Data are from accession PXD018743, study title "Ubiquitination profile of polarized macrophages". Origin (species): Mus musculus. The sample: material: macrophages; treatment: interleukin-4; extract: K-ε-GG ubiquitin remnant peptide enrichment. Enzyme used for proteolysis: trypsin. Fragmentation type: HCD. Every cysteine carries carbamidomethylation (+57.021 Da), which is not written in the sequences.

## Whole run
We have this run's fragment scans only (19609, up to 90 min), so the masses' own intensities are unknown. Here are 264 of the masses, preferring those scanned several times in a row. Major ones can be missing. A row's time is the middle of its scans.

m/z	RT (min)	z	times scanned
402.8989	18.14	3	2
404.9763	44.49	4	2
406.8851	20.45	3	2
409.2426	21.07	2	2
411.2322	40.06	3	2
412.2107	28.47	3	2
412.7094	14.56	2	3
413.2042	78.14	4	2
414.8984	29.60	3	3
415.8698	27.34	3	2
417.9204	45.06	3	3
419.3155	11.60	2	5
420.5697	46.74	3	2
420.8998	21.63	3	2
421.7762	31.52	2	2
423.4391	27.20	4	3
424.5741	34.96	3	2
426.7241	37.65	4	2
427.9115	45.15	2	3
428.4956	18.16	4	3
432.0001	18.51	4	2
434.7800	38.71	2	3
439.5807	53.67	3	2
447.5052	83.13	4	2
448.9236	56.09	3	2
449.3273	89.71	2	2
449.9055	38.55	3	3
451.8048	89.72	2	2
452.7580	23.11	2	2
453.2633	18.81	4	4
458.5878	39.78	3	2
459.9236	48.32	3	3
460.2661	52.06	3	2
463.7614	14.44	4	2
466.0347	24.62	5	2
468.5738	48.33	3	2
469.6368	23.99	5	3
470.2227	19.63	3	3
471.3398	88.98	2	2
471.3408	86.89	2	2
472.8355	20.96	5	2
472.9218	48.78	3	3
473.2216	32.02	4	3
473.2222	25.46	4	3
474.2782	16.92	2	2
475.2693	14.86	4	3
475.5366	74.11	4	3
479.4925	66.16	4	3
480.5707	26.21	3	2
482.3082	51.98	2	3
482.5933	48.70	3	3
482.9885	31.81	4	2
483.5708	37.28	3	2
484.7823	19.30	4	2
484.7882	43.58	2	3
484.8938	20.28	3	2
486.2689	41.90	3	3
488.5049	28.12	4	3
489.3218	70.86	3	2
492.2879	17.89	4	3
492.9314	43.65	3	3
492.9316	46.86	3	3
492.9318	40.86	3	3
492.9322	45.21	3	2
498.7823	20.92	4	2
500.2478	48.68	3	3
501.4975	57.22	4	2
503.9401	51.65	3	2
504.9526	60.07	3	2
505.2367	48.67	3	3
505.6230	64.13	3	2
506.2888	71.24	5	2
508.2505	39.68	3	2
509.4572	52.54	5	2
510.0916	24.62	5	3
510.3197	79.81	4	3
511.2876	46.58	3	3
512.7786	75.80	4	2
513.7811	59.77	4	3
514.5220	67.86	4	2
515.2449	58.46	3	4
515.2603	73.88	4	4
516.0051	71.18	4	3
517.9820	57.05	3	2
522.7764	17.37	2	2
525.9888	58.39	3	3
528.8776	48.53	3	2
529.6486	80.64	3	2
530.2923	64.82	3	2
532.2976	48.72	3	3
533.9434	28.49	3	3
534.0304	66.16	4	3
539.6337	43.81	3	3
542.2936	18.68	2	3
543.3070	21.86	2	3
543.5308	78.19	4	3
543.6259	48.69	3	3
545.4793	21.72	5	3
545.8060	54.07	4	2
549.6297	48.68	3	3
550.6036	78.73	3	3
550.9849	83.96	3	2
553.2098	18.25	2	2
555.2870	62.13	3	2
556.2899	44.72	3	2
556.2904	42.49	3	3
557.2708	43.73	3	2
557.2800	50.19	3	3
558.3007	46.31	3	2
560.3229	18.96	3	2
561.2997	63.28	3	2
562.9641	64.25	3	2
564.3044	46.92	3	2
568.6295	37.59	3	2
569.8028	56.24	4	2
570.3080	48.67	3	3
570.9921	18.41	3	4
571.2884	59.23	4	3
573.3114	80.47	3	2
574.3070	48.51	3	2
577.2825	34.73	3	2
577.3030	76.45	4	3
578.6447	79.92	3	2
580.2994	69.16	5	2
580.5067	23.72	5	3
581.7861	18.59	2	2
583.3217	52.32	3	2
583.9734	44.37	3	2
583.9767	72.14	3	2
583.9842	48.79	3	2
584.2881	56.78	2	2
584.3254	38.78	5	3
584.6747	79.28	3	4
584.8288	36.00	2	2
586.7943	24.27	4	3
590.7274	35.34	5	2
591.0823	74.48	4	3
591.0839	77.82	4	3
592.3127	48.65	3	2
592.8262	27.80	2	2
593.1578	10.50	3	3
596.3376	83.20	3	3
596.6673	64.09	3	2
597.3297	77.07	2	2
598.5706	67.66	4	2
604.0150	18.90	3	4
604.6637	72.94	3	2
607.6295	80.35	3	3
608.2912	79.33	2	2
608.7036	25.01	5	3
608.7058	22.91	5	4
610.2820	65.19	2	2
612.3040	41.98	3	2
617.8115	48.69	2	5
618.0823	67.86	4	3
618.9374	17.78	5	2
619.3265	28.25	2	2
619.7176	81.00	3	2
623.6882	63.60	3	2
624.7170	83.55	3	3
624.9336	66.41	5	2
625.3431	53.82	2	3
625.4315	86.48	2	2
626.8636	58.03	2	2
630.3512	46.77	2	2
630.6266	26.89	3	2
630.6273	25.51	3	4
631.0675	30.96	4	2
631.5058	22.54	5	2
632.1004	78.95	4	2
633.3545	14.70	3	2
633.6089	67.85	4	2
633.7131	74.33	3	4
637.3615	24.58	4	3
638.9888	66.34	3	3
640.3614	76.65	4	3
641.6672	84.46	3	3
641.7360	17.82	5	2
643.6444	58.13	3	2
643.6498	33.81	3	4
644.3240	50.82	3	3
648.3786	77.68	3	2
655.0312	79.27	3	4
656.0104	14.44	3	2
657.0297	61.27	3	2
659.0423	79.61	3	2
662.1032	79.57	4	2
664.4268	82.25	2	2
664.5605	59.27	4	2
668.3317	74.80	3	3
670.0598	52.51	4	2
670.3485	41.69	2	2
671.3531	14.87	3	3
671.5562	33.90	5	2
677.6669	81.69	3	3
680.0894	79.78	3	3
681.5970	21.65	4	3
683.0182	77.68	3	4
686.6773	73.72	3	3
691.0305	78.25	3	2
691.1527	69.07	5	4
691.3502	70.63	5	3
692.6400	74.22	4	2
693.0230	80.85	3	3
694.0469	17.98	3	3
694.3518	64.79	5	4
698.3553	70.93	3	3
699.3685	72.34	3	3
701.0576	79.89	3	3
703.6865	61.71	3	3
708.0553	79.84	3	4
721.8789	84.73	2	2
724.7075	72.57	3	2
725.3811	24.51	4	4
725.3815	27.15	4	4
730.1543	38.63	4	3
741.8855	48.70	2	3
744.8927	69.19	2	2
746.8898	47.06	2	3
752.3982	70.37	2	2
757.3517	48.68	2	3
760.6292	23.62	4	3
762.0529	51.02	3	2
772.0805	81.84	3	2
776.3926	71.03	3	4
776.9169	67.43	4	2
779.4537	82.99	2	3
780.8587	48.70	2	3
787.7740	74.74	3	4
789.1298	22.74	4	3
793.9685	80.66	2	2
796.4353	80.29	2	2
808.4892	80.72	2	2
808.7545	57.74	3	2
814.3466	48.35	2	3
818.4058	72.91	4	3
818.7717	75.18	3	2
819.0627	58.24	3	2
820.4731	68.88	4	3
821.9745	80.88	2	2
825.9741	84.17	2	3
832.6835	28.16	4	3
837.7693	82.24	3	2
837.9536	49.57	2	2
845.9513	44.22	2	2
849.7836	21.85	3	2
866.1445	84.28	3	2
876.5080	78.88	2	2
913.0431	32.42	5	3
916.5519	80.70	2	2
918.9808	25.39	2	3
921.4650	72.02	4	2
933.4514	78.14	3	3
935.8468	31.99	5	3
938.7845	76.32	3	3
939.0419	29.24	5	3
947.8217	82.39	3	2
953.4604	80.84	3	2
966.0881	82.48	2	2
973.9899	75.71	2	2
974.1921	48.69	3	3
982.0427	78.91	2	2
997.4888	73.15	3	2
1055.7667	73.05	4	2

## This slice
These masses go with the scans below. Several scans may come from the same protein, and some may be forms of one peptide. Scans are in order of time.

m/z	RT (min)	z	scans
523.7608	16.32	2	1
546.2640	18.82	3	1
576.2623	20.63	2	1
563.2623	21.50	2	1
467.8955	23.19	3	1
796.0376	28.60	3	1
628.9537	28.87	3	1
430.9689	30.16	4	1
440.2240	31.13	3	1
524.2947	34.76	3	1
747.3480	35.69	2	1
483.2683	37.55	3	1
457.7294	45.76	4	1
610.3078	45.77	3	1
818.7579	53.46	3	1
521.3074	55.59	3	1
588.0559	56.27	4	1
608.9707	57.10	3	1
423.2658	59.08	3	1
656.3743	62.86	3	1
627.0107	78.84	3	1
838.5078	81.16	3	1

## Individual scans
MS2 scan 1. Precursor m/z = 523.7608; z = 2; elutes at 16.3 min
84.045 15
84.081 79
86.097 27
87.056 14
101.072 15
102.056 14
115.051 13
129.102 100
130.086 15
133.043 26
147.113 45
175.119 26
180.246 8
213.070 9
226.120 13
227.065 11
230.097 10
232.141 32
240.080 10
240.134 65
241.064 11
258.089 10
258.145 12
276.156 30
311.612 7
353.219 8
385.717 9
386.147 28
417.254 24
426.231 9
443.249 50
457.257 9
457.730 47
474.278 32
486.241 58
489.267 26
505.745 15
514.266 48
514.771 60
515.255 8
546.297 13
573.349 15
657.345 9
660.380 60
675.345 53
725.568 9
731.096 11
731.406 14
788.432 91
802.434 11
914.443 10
Matched peaks:
m/z 788.432: y6
m/z 660.380: y5
m/z 514.771: precursor-H2O++ isotope
m/z 443.249: y7++
m/z 514.266: precursor-H2O++
m/z 232.141: y2
m/z 474.278: y3
m/z 386.147: b3
m/z 133.043: a1
m/z 175.119: y1
m/z 573.349: y4
m/z 84.045: imm. Q-NH3
m/z 101.072: imm. Q
m/z 230.097: a2
m/z 240.080: b2-H2O
m/z 258.089: b2
m/z 457.257: y3-NH3
m/z 385.717: y6-H2O++
Peptide: CPQSVK[GG]GR at M+1
Est. probability: 90%
Protein: Transcriptional regulator QRICH1 (Qrich1, Q3UA37)

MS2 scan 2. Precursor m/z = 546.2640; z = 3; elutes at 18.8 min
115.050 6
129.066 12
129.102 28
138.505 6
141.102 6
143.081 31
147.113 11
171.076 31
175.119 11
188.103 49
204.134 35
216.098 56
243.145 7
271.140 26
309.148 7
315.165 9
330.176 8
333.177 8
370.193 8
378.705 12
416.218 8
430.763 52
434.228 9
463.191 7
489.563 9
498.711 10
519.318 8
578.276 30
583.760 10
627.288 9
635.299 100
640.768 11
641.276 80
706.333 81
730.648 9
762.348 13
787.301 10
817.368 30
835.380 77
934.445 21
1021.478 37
Matched peaks:
m/z 635.299: y7
m/z 706.333: y8
m/z 835.380: y9
m/z 216.098: b2
m/z 188.103: a2
m/z 1021.478: y11
m/z 204.134: y2
m/z 578.276: y6
m/z 817.368: y9-H2O
m/z 129.102: y1-H2O
m/z 934.445: y10
m/z 129.066: internal AG
m/z 147.113: y1
m/z 315.165: y3-H2O
m/z 434.228: y4
m/z 330.176: internal SK[GG]
m/z 333.177: y3
m/z 416.218: y4-H2O
m/z 309.148: y7-H2O++
m/z 115.050: internal GG
Peptide: NTASK[GG]SVEAGGSTEGK
Est. probability: 99%
Protein: Solute carrier family 23 member 2 (Slc23a2, Q9EPR4)

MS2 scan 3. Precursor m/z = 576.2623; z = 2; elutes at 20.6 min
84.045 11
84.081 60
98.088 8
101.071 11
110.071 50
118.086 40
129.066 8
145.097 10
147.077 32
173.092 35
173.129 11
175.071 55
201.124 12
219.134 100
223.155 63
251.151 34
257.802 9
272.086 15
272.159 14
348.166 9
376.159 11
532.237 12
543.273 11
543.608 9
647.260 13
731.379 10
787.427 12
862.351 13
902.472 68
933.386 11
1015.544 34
Matched peaks:
m/z 219.134: y2
m/z 175.071: b2
m/z 118.086: y1
m/z 147.077: a2
m/z 272.086: b3-H2O
m/z 272.159: y3-H2O
m/z 647.260: b5
m/z 862.351: b7
m/z 201.124: y2-H2O
m/z 532.237: b4
m/z 933.386: b8
m/z 84.045: imm. Q-NH3
m/z 101.071: imm. Q
Peptide: SSDK[GG]DSQATV
Est. probability: 99%
Protein: Solute carrier family 23 member 2 (Slc23a2, Q9EPR4)

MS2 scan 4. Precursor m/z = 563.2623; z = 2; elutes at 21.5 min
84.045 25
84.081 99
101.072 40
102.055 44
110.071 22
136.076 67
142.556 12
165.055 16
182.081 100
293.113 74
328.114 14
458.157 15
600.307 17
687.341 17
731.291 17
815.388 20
Matched peaks:
m/z 182.081: y1
m/z 293.113: y2-H2O
m/z 136.076: imm. Y
m/z 102.055: imm. E
m/z 101.072: imm. Q
m/z 84.045: imm. E-H2O
m/z 815.388: b7
m/z 687.341: b6
m/z 600.307: b5
Peptide: K[GG]ASQASQEY
Est. probability: 99%
Protein: Histone H2AX (H2ax, P27661)

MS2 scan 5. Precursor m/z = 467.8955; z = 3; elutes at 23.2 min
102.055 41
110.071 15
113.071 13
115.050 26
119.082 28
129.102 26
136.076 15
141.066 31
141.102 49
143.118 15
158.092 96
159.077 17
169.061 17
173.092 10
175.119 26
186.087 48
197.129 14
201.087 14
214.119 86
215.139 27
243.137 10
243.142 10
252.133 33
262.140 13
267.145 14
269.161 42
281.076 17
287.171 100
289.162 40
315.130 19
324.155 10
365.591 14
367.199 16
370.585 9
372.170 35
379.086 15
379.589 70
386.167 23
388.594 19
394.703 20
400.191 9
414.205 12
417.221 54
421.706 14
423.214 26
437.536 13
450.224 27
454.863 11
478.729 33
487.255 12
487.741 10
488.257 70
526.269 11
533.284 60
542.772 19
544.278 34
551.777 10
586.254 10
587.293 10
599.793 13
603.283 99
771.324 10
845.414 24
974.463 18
Matched peaks:
m/z 603.283: y5
m/z 158.092: a2
m/z 488.257: y4
m/z 417.221: y3
m/z 186.087: b2
m/z 102.055: imm. E
m/z 289.162: y2
m/z 544.278: y8++
m/z 478.729: y7-H2O++
m/z 423.214: y6++
m/z 175.119: y1
m/z 845.414: y6
m/z 315.130: b3
m/z 974.463: y7
m/z 169.061: b2-NH3
m/z 599.793: y9-H2O++
m/z 414.205: y6-H2O++
m/z 487.741: y7++
m/z 586.254: y5-NH3
m/z 400.191: y3-NH3
Peptide: NAELEK[GG]DAQNR
Est. probability: 99%
Protein: Transcriptional regulator QRICH1 (Qrich1, Q3UA37)

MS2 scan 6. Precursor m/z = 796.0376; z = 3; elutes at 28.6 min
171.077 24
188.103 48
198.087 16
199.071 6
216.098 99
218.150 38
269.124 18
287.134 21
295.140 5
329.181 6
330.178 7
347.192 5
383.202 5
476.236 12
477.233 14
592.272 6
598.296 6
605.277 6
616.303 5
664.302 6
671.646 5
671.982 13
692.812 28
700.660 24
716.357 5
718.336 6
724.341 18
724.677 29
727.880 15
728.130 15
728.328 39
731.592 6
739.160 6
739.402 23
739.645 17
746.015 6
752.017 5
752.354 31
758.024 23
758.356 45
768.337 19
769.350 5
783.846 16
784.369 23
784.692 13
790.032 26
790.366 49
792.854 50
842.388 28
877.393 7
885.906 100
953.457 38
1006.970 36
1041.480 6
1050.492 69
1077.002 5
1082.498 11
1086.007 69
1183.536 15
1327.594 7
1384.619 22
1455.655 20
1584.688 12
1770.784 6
Against scan 2, the neutral mass is about 749.32 Da heavier. Recurring here: scan 2's b2. Moved by the same mass: that scan's y2 to 953.457 (y8 here), y3 to 1082.498 (y9 here), y4 to 1183.536 (y10 here), y6 to 1327.594 (y12 here), y7 to 1384.619 (y13 here).
Matched peaks:
m/z 885.906: y17++
m/z 216.098: b2
m/z 1086.007: y20++
m/z 1050.492: y19++
m/z 792.854: y15++
m/z 790.366: precursor-NH3+++
m/z 188.103: a2
m/z 758.356: y21+++ isotope
m/z 728.328: y14++
m/z 218.150: y2
m/z 953.457: y8
m/z 1006.970: y18++
m/z 724.677: y20+++ isotope
m/z 842.388: y16++
m/z 692.812: y13++
m/z 790.032: precursor-H2O+++
m/z 700.660: y19+++
m/z 758.024: y21+++
m/z 1384.619: y13
m/z 287.134: b3
m/z 1455.655: y14
m/z 768.337: y6
m/z 269.124: b3-H2O
m/z 724.341: y20+++
m/z 198.087: b2-H2O
m/z 783.846: y15-H2O++
m/z 1183.536: y10
m/z 477.233: y8++
m/z 1584.688: y15
m/z 476.236: y4
m/z 1082.498: y9
m/z 1327.594: y12
m/z 877.393: y17-NH3++
m/z 330.178: internal SK[GG]
m/z 199.071: b2-NH3
m/z 1770.784: y17
m/z 592.272: y10++
m/z 329.181: y3-H2O
m/z 664.302: y12++
m/z 598.296: b5-H2O
m/z 605.277: y5
m/z 347.192: y3
m/z 1077.002: y20-H2O++
m/z 616.303: b5
Peptide: NTASK[GG]SVEAGGSTEGKYEEEAK
Est. probability: 99%
Protein: Solute carrier family 23 member 2 (Slc23a2, Q9EPR4)

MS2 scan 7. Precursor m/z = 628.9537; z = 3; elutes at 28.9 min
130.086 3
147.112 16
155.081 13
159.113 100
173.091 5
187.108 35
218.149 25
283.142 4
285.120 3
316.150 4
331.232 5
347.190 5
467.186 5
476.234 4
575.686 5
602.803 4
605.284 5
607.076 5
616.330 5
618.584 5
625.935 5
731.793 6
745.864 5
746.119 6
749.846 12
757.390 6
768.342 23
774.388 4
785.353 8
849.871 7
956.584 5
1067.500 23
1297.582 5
Against scan 6, the neutral mass is about 501.25 Da lighter. Recurring here: that scan's y2, y3, y4, y5 and y6.
Matched peaks:
m/z 159.113: a2
m/z 187.108: b2
m/z 218.149: y2
m/z 1067.500: y8
m/z 768.342: y6
m/z 147.112: y1
m/z 749.846: y13++
m/z 785.353: y14++
m/z 849.871: y15++
m/z 347.190: y3
m/z 1297.582: y10
m/z 605.284: y5
m/z 316.150: b3
m/z 476.234: y4
m/z 130.086: y1-NH3
Peptide: SVEAGGSTEGK[GG]YEEEAK
Est. probability: 99%
Protein: Solute carrier family 23 member 2 (Slc23a2, Q9EPR4)

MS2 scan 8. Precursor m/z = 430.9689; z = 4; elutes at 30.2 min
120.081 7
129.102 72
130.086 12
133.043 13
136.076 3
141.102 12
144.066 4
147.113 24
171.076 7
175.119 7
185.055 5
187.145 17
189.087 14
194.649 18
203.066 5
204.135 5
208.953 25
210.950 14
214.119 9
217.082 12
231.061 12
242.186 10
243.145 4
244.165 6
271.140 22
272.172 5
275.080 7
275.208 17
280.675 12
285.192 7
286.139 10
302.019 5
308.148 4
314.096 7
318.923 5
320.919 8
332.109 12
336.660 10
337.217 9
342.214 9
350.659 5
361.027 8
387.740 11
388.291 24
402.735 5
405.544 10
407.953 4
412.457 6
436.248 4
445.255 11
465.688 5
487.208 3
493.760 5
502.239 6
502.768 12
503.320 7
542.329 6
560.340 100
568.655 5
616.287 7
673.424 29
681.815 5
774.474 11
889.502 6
Matched peaks:
m/z 560.340: y5
m/z 129.102: y1-H2O
m/z 673.424: y6
m/z 388.291: y3
m/z 147.113: y1
m/z 194.649: y3++
m/z 275.208: y2
m/z 189.087: internal TD-CO
m/z 133.043: imm. C(cam)
m/z 231.061: internal DD
m/z 502.768: y9++
m/z 332.109: internal TDD
m/z 130.086: y1-NH3
m/z 217.082: internal TD
m/z 280.675: y5++
m/z 774.474: y7
m/z 445.255: y8++
m/z 387.740: y7++
m/z 242.186: internal LK
m/z 286.139: internal IGD
m/z 337.217: y6++
m/z 342.214: b2
m/z 314.096: internal TDD-H2O
m/z 503.320: y4
m/z 275.080: internal CN
m/z 616.287: b4
m/z 502.239: b3
m/z 542.329: y5-H2O
m/z 889.502: y8
m/z 465.688: b7-NH3++
m/z 681.815: y12-NH3++
m/z 203.066: internal DD-CO
m/z 493.760: y9-H2O++
m/z 350.659: b5-NH3++
m/z 436.248: y8-H2O++
Peptide: VK[GG]CNTDDTIGDLKK
Est. probability: 99%
Protein: Ubiquitin-like protein 5 (Ubl5, Q9EPV8)

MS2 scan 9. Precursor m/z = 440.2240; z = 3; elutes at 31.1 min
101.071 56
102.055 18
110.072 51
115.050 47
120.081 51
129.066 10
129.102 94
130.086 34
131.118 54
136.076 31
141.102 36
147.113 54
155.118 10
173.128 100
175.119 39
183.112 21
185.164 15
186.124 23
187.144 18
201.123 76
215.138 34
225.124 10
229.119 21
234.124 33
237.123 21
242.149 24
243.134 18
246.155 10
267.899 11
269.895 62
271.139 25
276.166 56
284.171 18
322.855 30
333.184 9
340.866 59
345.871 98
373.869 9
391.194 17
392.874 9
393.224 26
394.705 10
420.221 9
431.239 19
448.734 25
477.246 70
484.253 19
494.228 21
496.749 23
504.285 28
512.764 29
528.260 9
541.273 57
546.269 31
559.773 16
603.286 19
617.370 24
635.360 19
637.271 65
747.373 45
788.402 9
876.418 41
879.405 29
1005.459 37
Matched peaks:
m/z 173.128: a2
m/z 201.123: b2
m/z 276.166: y2
m/z 747.373: y6
m/z 876.418: y7
m/z 175.119: y1
m/z 1005.459: y8
m/z 183.112: b2-H2O
m/z 494.228: y8-H2O++
m/z 603.286: y10++
m/z 102.055: imm. E
m/z 391.194: y3
m/z 559.773: y9++
Peptide: LSLEEGGK[GG]DTR
Est. probability: 99%
Protein: Protein Aster-A (Gramd1a, Q8VEF1)

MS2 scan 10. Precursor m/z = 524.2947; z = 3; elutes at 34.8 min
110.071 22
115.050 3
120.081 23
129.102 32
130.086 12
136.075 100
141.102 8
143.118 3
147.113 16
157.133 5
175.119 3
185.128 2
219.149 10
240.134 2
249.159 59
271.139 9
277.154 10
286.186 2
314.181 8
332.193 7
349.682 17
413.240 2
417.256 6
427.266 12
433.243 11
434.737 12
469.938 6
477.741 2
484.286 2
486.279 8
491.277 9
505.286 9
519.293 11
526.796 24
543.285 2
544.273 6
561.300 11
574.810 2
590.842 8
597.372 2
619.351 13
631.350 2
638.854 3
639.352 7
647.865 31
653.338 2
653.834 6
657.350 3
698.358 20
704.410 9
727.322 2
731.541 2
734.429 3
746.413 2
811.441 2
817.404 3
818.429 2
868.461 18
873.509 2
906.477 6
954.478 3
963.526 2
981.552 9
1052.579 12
Matched peaks:
m/z 136.075: imm. Y
m/z 249.159: a2
m/z 129.102: y1-H2O
m/z 647.865: y11++
m/z 526.796: y10++
m/z 110.071: imm. H
m/z 698.358: y6
m/z 868.461: y8
m/z 349.682: y6++
m/z 147.113: y1
m/z 130.086: y1-NH3
m/z 1052.579: y10
m/z 434.737: y8++
m/z 427.266: internal LK[GG]A
m/z 519.293: b3
m/z 433.243: y4
m/z 561.300: y5
m/z 277.154: b2
m/z 704.410: y12++
m/z 981.552: y9
m/z 491.277: y9++
m/z 314.181: y3-H2O
m/z 332.193: y3
m/z 639.352: y11-NH3++
m/z 544.273: y5-NH3
m/z 469.938: y12+++
m/z 157.133: internal AL-CO
m/z 638.854: y11-H2O++
m/z 543.285: y5-H2O
m/z 811.441: y7
m/z 484.286: internal K[GG]ALG
m/z 185.128: internal AL
Peptide: YLK[GG]ALGIHQTGQK
Est. probability: 99%
Protein: Transcriptional regulator QRICH1 (Qrich1, Q3UA37)

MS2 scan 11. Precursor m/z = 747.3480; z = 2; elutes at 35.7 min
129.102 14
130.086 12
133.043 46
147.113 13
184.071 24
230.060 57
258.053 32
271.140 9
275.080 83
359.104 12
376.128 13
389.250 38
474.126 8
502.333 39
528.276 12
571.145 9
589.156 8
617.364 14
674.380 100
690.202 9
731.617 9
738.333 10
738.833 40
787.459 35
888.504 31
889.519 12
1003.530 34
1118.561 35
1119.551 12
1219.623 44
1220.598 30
Matched peaks:
m/z 674.380: y5
m/z 275.080: b2
m/z 133.043: a1
m/z 1219.623: y10
m/z 738.833: precursor-NH3++
m/z 502.333: y3
m/z 389.250: y2
m/z 787.459: y6
m/z 1118.561: y9
m/z 1003.530: y8
m/z 258.053: b2-NH3
m/z 888.504: y7
m/z 617.364: y4
m/z 129.102: y1-H2O
m/z 376.128: b3
m/z 147.113: y1
m/z 359.104: b3-NH3
m/z 130.086: y1-NH3
m/z 528.276: internal GDLK[GG]
m/z 738.333: precursor-H2O++
m/z 690.202: b6-NH3
m/z 474.126: b4-NH3
m/z 589.156: b5-NH3
Peptide: CNTDDTIGDLK[GG]K
Est. probability: 99%
Protein: Ubiquitin-like protein 5 (Ubl5, Q9EPV8)

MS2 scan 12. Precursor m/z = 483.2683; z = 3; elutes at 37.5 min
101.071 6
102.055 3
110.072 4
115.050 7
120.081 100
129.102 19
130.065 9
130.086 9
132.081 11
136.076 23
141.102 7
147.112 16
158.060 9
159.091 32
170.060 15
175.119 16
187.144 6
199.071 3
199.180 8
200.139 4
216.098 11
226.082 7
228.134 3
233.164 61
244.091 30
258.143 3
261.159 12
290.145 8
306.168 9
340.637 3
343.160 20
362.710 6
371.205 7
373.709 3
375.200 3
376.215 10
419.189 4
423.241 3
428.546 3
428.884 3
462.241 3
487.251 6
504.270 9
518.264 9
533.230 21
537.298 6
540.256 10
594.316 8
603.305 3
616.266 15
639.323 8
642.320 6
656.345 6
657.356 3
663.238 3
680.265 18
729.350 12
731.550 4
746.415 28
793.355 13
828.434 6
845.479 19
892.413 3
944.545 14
Matched peaks:
m/z 120.081: imm. F
m/z 233.164: a2
m/z 244.091: internal NE
m/z 746.415: y5
m/z 343.160: internal NEV
m/z 129.102: y1-H2O
m/z 845.479: y6
m/z 147.112: y1
m/z 944.545: y7
m/z 261.159: b2
m/z 216.098: internal NE-CO
m/z 376.215: y3
m/z 504.270: y4
m/z 130.086: y1-NH3
m/z 594.316: y9++
m/z 226.082: internal NE-H2O
m/z 487.251: y4-NH3
m/z 537.298: y8++
m/z 101.071: imm. Q
m/z 200.139: internal IN-CO
m/z 375.200: b3
m/z 603.305: b5
m/z 102.055: imm. E
m/z 228.134: internal IN
m/z 373.709: y5++
m/z 258.143: y2-NH3
m/z 423.241: y6++
Peptide: FINEVVK[GG]QTQK
Est. probability: 99%
Protein: 4-trimethylaminobutyraldehyde dehydrogenase (Aldh9a1, Q9JLJ2)

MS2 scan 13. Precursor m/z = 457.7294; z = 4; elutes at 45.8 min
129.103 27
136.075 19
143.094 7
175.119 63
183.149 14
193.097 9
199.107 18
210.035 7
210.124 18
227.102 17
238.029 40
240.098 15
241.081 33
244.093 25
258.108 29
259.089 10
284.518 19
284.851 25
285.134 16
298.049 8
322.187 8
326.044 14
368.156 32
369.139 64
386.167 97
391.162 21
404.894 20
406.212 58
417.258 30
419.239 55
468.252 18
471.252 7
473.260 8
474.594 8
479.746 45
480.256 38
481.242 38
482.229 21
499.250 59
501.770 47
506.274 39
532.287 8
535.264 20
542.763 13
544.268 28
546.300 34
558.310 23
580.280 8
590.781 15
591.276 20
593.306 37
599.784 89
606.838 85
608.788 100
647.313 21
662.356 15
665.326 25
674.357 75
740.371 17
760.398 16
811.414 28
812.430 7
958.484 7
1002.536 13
Matched peaks:
m/z 608.788: y8++
m/z 386.167: b3
m/z 599.784: y8-H2O++
m/z 674.357: y4
m/z 369.139: b3-NH3
m/z 175.119: y1
m/z 499.250: b4
m/z 406.212: y5++
m/z 479.746: y6++
m/z 481.242: b4-H2O
m/z 546.300: y3
m/z 241.081: b2-NH3
m/z 368.156: b3-H2O
m/z 417.258: y2
m/z 258.108: b2
m/z 544.268: y7++
m/z 811.414: y5
m/z 665.326: y9++
m/z 482.229: b4-NH3
m/z 535.264: y7-H2O++
m/z 285.134: internal FH
m/z 240.098: b2-H2O
m/z 958.484: y6
m/z 471.252: a4
Peptide: QEQLLEEFHQEK[GG]R
Est. probability: 99%
Protein: Centrosomal protein of 128 kDa (Cep128, Q8BI22)

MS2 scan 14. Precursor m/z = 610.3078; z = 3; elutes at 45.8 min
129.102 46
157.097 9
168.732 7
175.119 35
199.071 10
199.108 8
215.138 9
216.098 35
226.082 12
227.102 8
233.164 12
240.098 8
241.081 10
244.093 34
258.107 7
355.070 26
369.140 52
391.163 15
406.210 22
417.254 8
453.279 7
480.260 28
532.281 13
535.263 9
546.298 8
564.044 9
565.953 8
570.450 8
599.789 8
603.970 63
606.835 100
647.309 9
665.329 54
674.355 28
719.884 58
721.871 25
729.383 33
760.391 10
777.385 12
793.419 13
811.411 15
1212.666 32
Matched peaks:
m/z 603.970: precursor-H2O+++
m/z 665.329: y9++
m/z 369.140: b3-NH3
m/z 175.119: y1
m/z 674.355: y4
m/z 721.871: y10++
m/z 406.210: y5++
m/z 811.411: y5
m/z 777.385: y11-NH3++
m/z 241.081: b2-NH3
m/z 535.263: y7-H2O++
m/z 599.789: y8-H2O++
m/z 417.254: y2
m/z 546.298: y3
m/z 240.098: b2-H2O
m/z 258.107: b2
Peptide: QEQLLEEFHQEK[GG]R at M+1
Est. probability: 99%
Protein: Centrosomal protein of 128 kDa (Cep128, Q8BI22)

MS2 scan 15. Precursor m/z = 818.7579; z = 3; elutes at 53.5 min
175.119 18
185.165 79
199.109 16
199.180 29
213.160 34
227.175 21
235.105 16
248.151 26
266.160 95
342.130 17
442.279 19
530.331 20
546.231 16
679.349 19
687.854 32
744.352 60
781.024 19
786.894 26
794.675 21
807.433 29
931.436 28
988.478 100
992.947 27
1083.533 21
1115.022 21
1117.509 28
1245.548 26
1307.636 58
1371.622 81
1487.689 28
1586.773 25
Matched peaks:
m/z 988.478: y9
m/z 185.165: a2
m/z 744.352: y12++
m/z 213.160: b2
m/z 199.180: internal LI-CO
m/z 931.436: y8
m/z 1487.689: y12
m/z 1117.509: y10
m/z 1245.548: y11
m/z 1586.773: y13
m/z 227.175: internal LI
m/z 530.331: y4
m/z 175.119: y1
Peptide: VLSQQAAAVVK[GG]QEGGDNDLIER
Est. probability: 90%
Protein: Adenylosuccinate lyase (Adsl, P54822)

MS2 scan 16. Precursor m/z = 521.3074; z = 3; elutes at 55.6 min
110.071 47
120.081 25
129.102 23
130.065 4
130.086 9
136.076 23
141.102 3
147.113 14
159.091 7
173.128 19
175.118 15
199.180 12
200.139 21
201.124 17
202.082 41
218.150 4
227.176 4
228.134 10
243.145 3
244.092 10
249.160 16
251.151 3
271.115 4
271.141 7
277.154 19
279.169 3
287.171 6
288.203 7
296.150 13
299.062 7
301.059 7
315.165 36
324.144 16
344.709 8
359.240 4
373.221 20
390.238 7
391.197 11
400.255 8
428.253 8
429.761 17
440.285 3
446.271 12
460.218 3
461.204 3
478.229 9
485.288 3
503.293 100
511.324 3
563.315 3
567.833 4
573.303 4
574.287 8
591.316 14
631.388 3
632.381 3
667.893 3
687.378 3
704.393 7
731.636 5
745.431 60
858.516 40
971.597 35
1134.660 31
Matched peaks:
m/z 503.293: y5
m/z 745.431: y6
m/z 202.082: internal SN
m/z 858.516: y7
m/z 315.165: b3
m/z 971.597: y8
m/z 1134.660: y9
m/z 136.076: imm. Y
m/z 200.139: internal NI-CO
m/z 373.221: y6++
m/z 277.154: internal IY
m/z 173.128: a2
m/z 201.124: b2
m/z 429.761: y7++
m/z 249.160: internal IY-CO
m/z 175.118: y1
m/z 591.316: b5
m/z 446.271: y4
m/z 199.180: internal LI-CO
m/z 391.197: internal NIY
m/z 228.134: internal NI
m/z 478.229: internal SNIY
m/z 428.253: b4
m/z 400.255: a4
m/z 574.287: b5-NH3
m/z 704.393: b6
m/z 390.238: internal IYL
m/z 288.203: y2
m/z 287.171: a3
m/z 359.240: y3
m/z 227.176: internal LI
m/z 573.303: b5-H2O
m/z 567.833: y9++
m/z 563.315: a5
m/z 485.288: y5-H2O
m/z 243.145: y5-H2O++
Peptide: ISNIYLIK[GG]GSALR
Est. probability: 99%
Protein: Procollagen-lysine,2-oxoglutarate 5-dioxygenase 1 (Plod1, Q9R0E2)

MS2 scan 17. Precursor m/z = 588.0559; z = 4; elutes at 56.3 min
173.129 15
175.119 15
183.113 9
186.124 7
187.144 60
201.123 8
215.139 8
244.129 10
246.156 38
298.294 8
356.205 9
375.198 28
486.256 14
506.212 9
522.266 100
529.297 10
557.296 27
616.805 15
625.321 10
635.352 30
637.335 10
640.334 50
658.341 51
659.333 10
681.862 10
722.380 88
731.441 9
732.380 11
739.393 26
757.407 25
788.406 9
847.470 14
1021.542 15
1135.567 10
Matched peaks:
m/z 522.266: y4
m/z 722.380: y6
m/z 187.144: internal TI-CO
m/z 658.341: b6
m/z 640.334: b6-H2O
m/z 246.156: y2
m/z 635.352: y5
m/z 375.198: y3
m/z 557.296: b5
m/z 739.393: b7-H2O
m/z 757.407: b7
m/z 173.129: internal TV-CO
m/z 1021.542: y8
m/z 616.805: y10-NH3++
m/z 175.119: y1
m/z 486.256: b4
m/z 732.380: y12++
m/z 244.129: b2
m/z 625.321: y10++
m/z 681.862: y11++
m/z 529.297: a5
m/z 183.113: internal TV-H2O
m/z 201.123: internal TV
m/z 215.139: internal TI
Peptide: KDEIATVETINNGK[GG]SIFEAR
Est. probability: 99%
Protein: 4-trimethylaminobutyraldehyde dehydrogenase (Aldh9a1, Q9JLJ2)

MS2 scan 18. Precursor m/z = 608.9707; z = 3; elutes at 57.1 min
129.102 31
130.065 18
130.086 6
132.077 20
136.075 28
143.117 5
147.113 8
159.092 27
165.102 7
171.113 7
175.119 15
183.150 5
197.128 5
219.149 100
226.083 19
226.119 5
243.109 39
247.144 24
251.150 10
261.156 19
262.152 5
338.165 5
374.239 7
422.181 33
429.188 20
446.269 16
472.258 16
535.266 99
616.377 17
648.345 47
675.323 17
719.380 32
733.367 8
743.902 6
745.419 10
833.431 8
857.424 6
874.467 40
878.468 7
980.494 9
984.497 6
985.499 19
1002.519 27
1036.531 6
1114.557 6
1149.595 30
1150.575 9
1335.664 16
Matched peaks:
m/z 535.266: y4
m/z 648.345: y5
m/z 422.181: y3
m/z 175.119: y1
m/z 980.494: y8
m/z 833.431: y7
m/z 171.113: b2
m/z 143.117: a2
m/z 262.152: y2
Peptide: LGTDESK[GG]FNAILCSR
Est. probability: 99%
Protein: Annexin A11 (Anxa11, P97384)

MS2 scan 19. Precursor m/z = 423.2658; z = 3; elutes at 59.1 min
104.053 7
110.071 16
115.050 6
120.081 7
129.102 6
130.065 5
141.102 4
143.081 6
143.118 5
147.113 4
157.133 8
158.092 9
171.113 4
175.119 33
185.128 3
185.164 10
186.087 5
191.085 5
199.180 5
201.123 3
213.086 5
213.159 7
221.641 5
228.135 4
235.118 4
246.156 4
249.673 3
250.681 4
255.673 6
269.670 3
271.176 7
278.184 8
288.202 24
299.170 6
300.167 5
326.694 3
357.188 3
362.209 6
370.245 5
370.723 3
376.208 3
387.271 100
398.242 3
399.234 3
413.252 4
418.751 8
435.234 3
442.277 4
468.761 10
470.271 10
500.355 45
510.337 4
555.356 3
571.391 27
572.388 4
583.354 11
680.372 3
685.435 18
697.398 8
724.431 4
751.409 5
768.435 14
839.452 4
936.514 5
Matched peaks:
m/z 387.271: y3
m/z 500.355: y4
m/z 175.119: y1
m/z 571.391: y5
m/z 288.202: y2
m/z 685.435: y6
m/z 768.435: b7
m/z 583.354: b5
m/z 185.164: internal IV-CO
m/z 470.271: b4
m/z 158.092: y1-NH3
m/z 157.133: internal AI-CO
m/z 697.398: b6
m/z 271.176: y2-NH3
m/z 213.159: internal IV
m/z 299.170: internal LNA
m/z 300.167: b2
m/z 143.118: internal GL-CO
m/z 751.409: b7-NH3
m/z 186.087: internal NA
m/z 370.245: y3-NH3
m/z 228.135: internal LN
m/z 171.113: internal GL
m/z 413.252: internal K[GG]GL
m/z 250.681: y4++
m/z 442.277: a4
m/z 680.372: b6-NH3
m/z 398.242: internal GLLN
m/z 357.188: b3
m/z 376.208: b7-NH3++
m/z 185.128: internal AI
Peptide: GK[GG]GLLNAIVIR
Est. probability: 99%
Protein: Ornithine aminotransferase, mitochondrial (Oat, P29758)

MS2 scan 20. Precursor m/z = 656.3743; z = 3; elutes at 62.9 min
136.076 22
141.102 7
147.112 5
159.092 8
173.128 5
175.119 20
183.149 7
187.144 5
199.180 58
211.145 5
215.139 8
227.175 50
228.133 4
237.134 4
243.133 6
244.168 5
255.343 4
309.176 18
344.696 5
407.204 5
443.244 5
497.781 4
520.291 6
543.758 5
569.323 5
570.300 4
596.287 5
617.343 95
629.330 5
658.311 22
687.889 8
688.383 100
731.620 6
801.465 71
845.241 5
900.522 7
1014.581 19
Matched peaks:
m/z 688.383: y6
m/z 617.343: y5
m/z 801.465: y7
m/z 199.180: a2
m/z 227.175: b2
m/z 175.119: y1
m/z 1014.581: y9
m/z 309.176: y5++
m/z 215.139: internal IE-CO
m/z 183.149: internal PL-CO
m/z 520.291: y4
m/z 243.133: internal IE
m/z 407.204: y3
m/z 344.696: y6++
m/z 211.145: internal PL
m/z 570.300: internal NK[GG]NV
Peptide: LLIEQNK[GG]NVIAPLMTR
Est. probability: 99%
Protein: Procollagen-lysine,2-oxoglutarate 5-dioxygenase 1 (Plod1, Q9R0E2)

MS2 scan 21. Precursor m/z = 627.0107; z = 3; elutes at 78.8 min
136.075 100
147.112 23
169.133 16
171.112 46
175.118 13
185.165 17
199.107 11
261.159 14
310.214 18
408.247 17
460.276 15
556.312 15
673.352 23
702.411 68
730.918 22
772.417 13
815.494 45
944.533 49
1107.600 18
Matched peaks:
m/z 136.075: imm. Y
m/z 702.411: y5
m/z 944.533: y7
m/z 171.112: a2
m/z 815.494: y6
m/z 147.112: y1
m/z 673.352: b6
m/z 1107.600: y8
m/z 310.214: internal PVL
m/z 408.247: y6++
m/z 460.276: y4
m/z 261.159: internal LF
m/z 772.417: b7
m/z 199.107: b2
Peptide: TPVLFDVYEIK[GG]EAIK
Est. probability: 99%
Protein: Annexin A11 (Anxa11, P97384)

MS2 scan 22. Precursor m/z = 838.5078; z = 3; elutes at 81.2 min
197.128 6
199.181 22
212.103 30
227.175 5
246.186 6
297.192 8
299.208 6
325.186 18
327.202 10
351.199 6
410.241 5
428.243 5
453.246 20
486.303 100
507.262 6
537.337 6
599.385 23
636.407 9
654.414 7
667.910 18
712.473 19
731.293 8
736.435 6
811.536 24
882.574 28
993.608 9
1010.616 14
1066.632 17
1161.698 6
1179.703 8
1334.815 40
Matched peaks:
m/z 486.303: y3
m/z 1334.815: y11
m/z 212.103: internal PN
m/z 882.574: y7
m/z 811.536: y6
m/z 599.385: y4
m/z 199.181: a2
m/z 453.246: internal PNIQ
m/z 712.473: y5
m/z 667.910: y11++
m/z 325.186: internal LPN
m/z 1066.632: b12
m/z 1010.616: y8
m/z 327.202: internal LGGV
m/z 993.608: y8-NH3
m/z 636.407: b7-H2O
m/z 1179.703: b13
m/z 654.414: b7
m/z 1161.698: b13-H2O
m/z 227.175: b2
Peptide: LLGGVTIAQGGVLPNIQAVLLPK[GG]K
Est. probability: 90%
Protein: Histone H2AX (H2ax, P27661) (or a close relative)

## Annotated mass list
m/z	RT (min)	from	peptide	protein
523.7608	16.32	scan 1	CPQSVK[GG]GR at M+1	Qrich1
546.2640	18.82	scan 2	NTASK[GG]SVEAGGSTEGK	Slc23a2
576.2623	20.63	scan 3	SSDK[GG]DSQATV	Slc23a2
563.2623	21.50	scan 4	K[GG]ASQASQEY	H2ax
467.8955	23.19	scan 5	NAELEK[GG]DAQNR	Qrich1
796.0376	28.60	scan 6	NTASK[GG]SVEAGGSTEGKYEEEAK	Slc23a2
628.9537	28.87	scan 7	SVEAGGSTEGK[GG]YEEEAK	Slc23a2
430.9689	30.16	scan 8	VK[GG]CNTDDTIGDLKK	Ubl5
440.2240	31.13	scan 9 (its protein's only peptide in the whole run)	LSLEEGGK[GG]DTR	Gramd1a (rests on one peptide)
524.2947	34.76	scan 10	YLK[GG]ALGIHQTGQK	Qrich1
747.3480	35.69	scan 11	CNTDDTIGDLK[GG]K	Ubl5
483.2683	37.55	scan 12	FINEVVK[GG]QTQK	Aldh9a1
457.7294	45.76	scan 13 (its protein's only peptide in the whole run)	QEQLLEEFHQEK[GG]R	Cep128 (rests on one peptide)
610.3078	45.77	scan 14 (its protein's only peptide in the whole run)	QEQLLEEFHQEK[GG]R at M+1	Cep128 (rests on one peptide)
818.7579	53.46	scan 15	VLSQQAAAVVK[GG]QEGGDNDLIER	Adsl
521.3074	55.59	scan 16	ISNIYLIK[GG]GSALR	Plod1
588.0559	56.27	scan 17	KDEIATVETINNGK[GG]SIFEAR	Aldh9a1
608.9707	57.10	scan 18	LGTDESK[GG]FNAILCSR	Anxa11
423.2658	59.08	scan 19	GK[GG]GLLNAIVIR	Oat
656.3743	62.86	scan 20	LLIEQNK[GG]NVIAPLMTR	Plod1
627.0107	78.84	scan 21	TPVLFDVYEIK[GG]EAIK	Anxa11
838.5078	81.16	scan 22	LLGGVTIAQGGVLPNIQAVLLPK[GG]K	H2ax (or a close relative)

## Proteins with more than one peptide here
- Scans 1, 5 and 10: 3 peptides of Transcriptional regulator QRICH1 (Qrich1, Q3UA37). These scans cover residues 491-501, 671-683 and 714-721 of its 777 residues.
- Scans 2, 3, 6 and 7: 4 peptides of Solute carrier family 23 member 2 (Slc23a2, Q9EPR4). These scans cover residues 7-28 and 639-648 of its 648 residues.
- Scans 4 and 22: 2 peptides of Histone H2AX (H2ax, P27661). These scans cover residues 97-120 and 135-143 of its 143 residues. 1 of the peptides could also come from a close relative.
- Scans 8 and 11: 2 peptides of Ubiquitin-like protein 5 (Ubl5, Q9EPV8). These scans cover residues 16-29 of its 73 residues.
- Scans 12 and 17: 2 peptides of 4-trimethylaminobutyraldehyde dehydrogenase (Aldh9a1, Q9JLJ2). These scans cover residues 88-107 and 304-314 of its 494 residues.
- Scans 16 and 20: 2 peptides of Procollagen-lysine,2-oxoglutarate 5-dioxygenase 1 (Plod1, Q9R0E2). These scans cover residues 396-411 and 452-464 of its 728 residues.
- Scans 18 and 21: 2 peptides of Annexin A11 (Anxa11, P97384). These scans cover residues 270-284 and 370-384 of its 503 residues.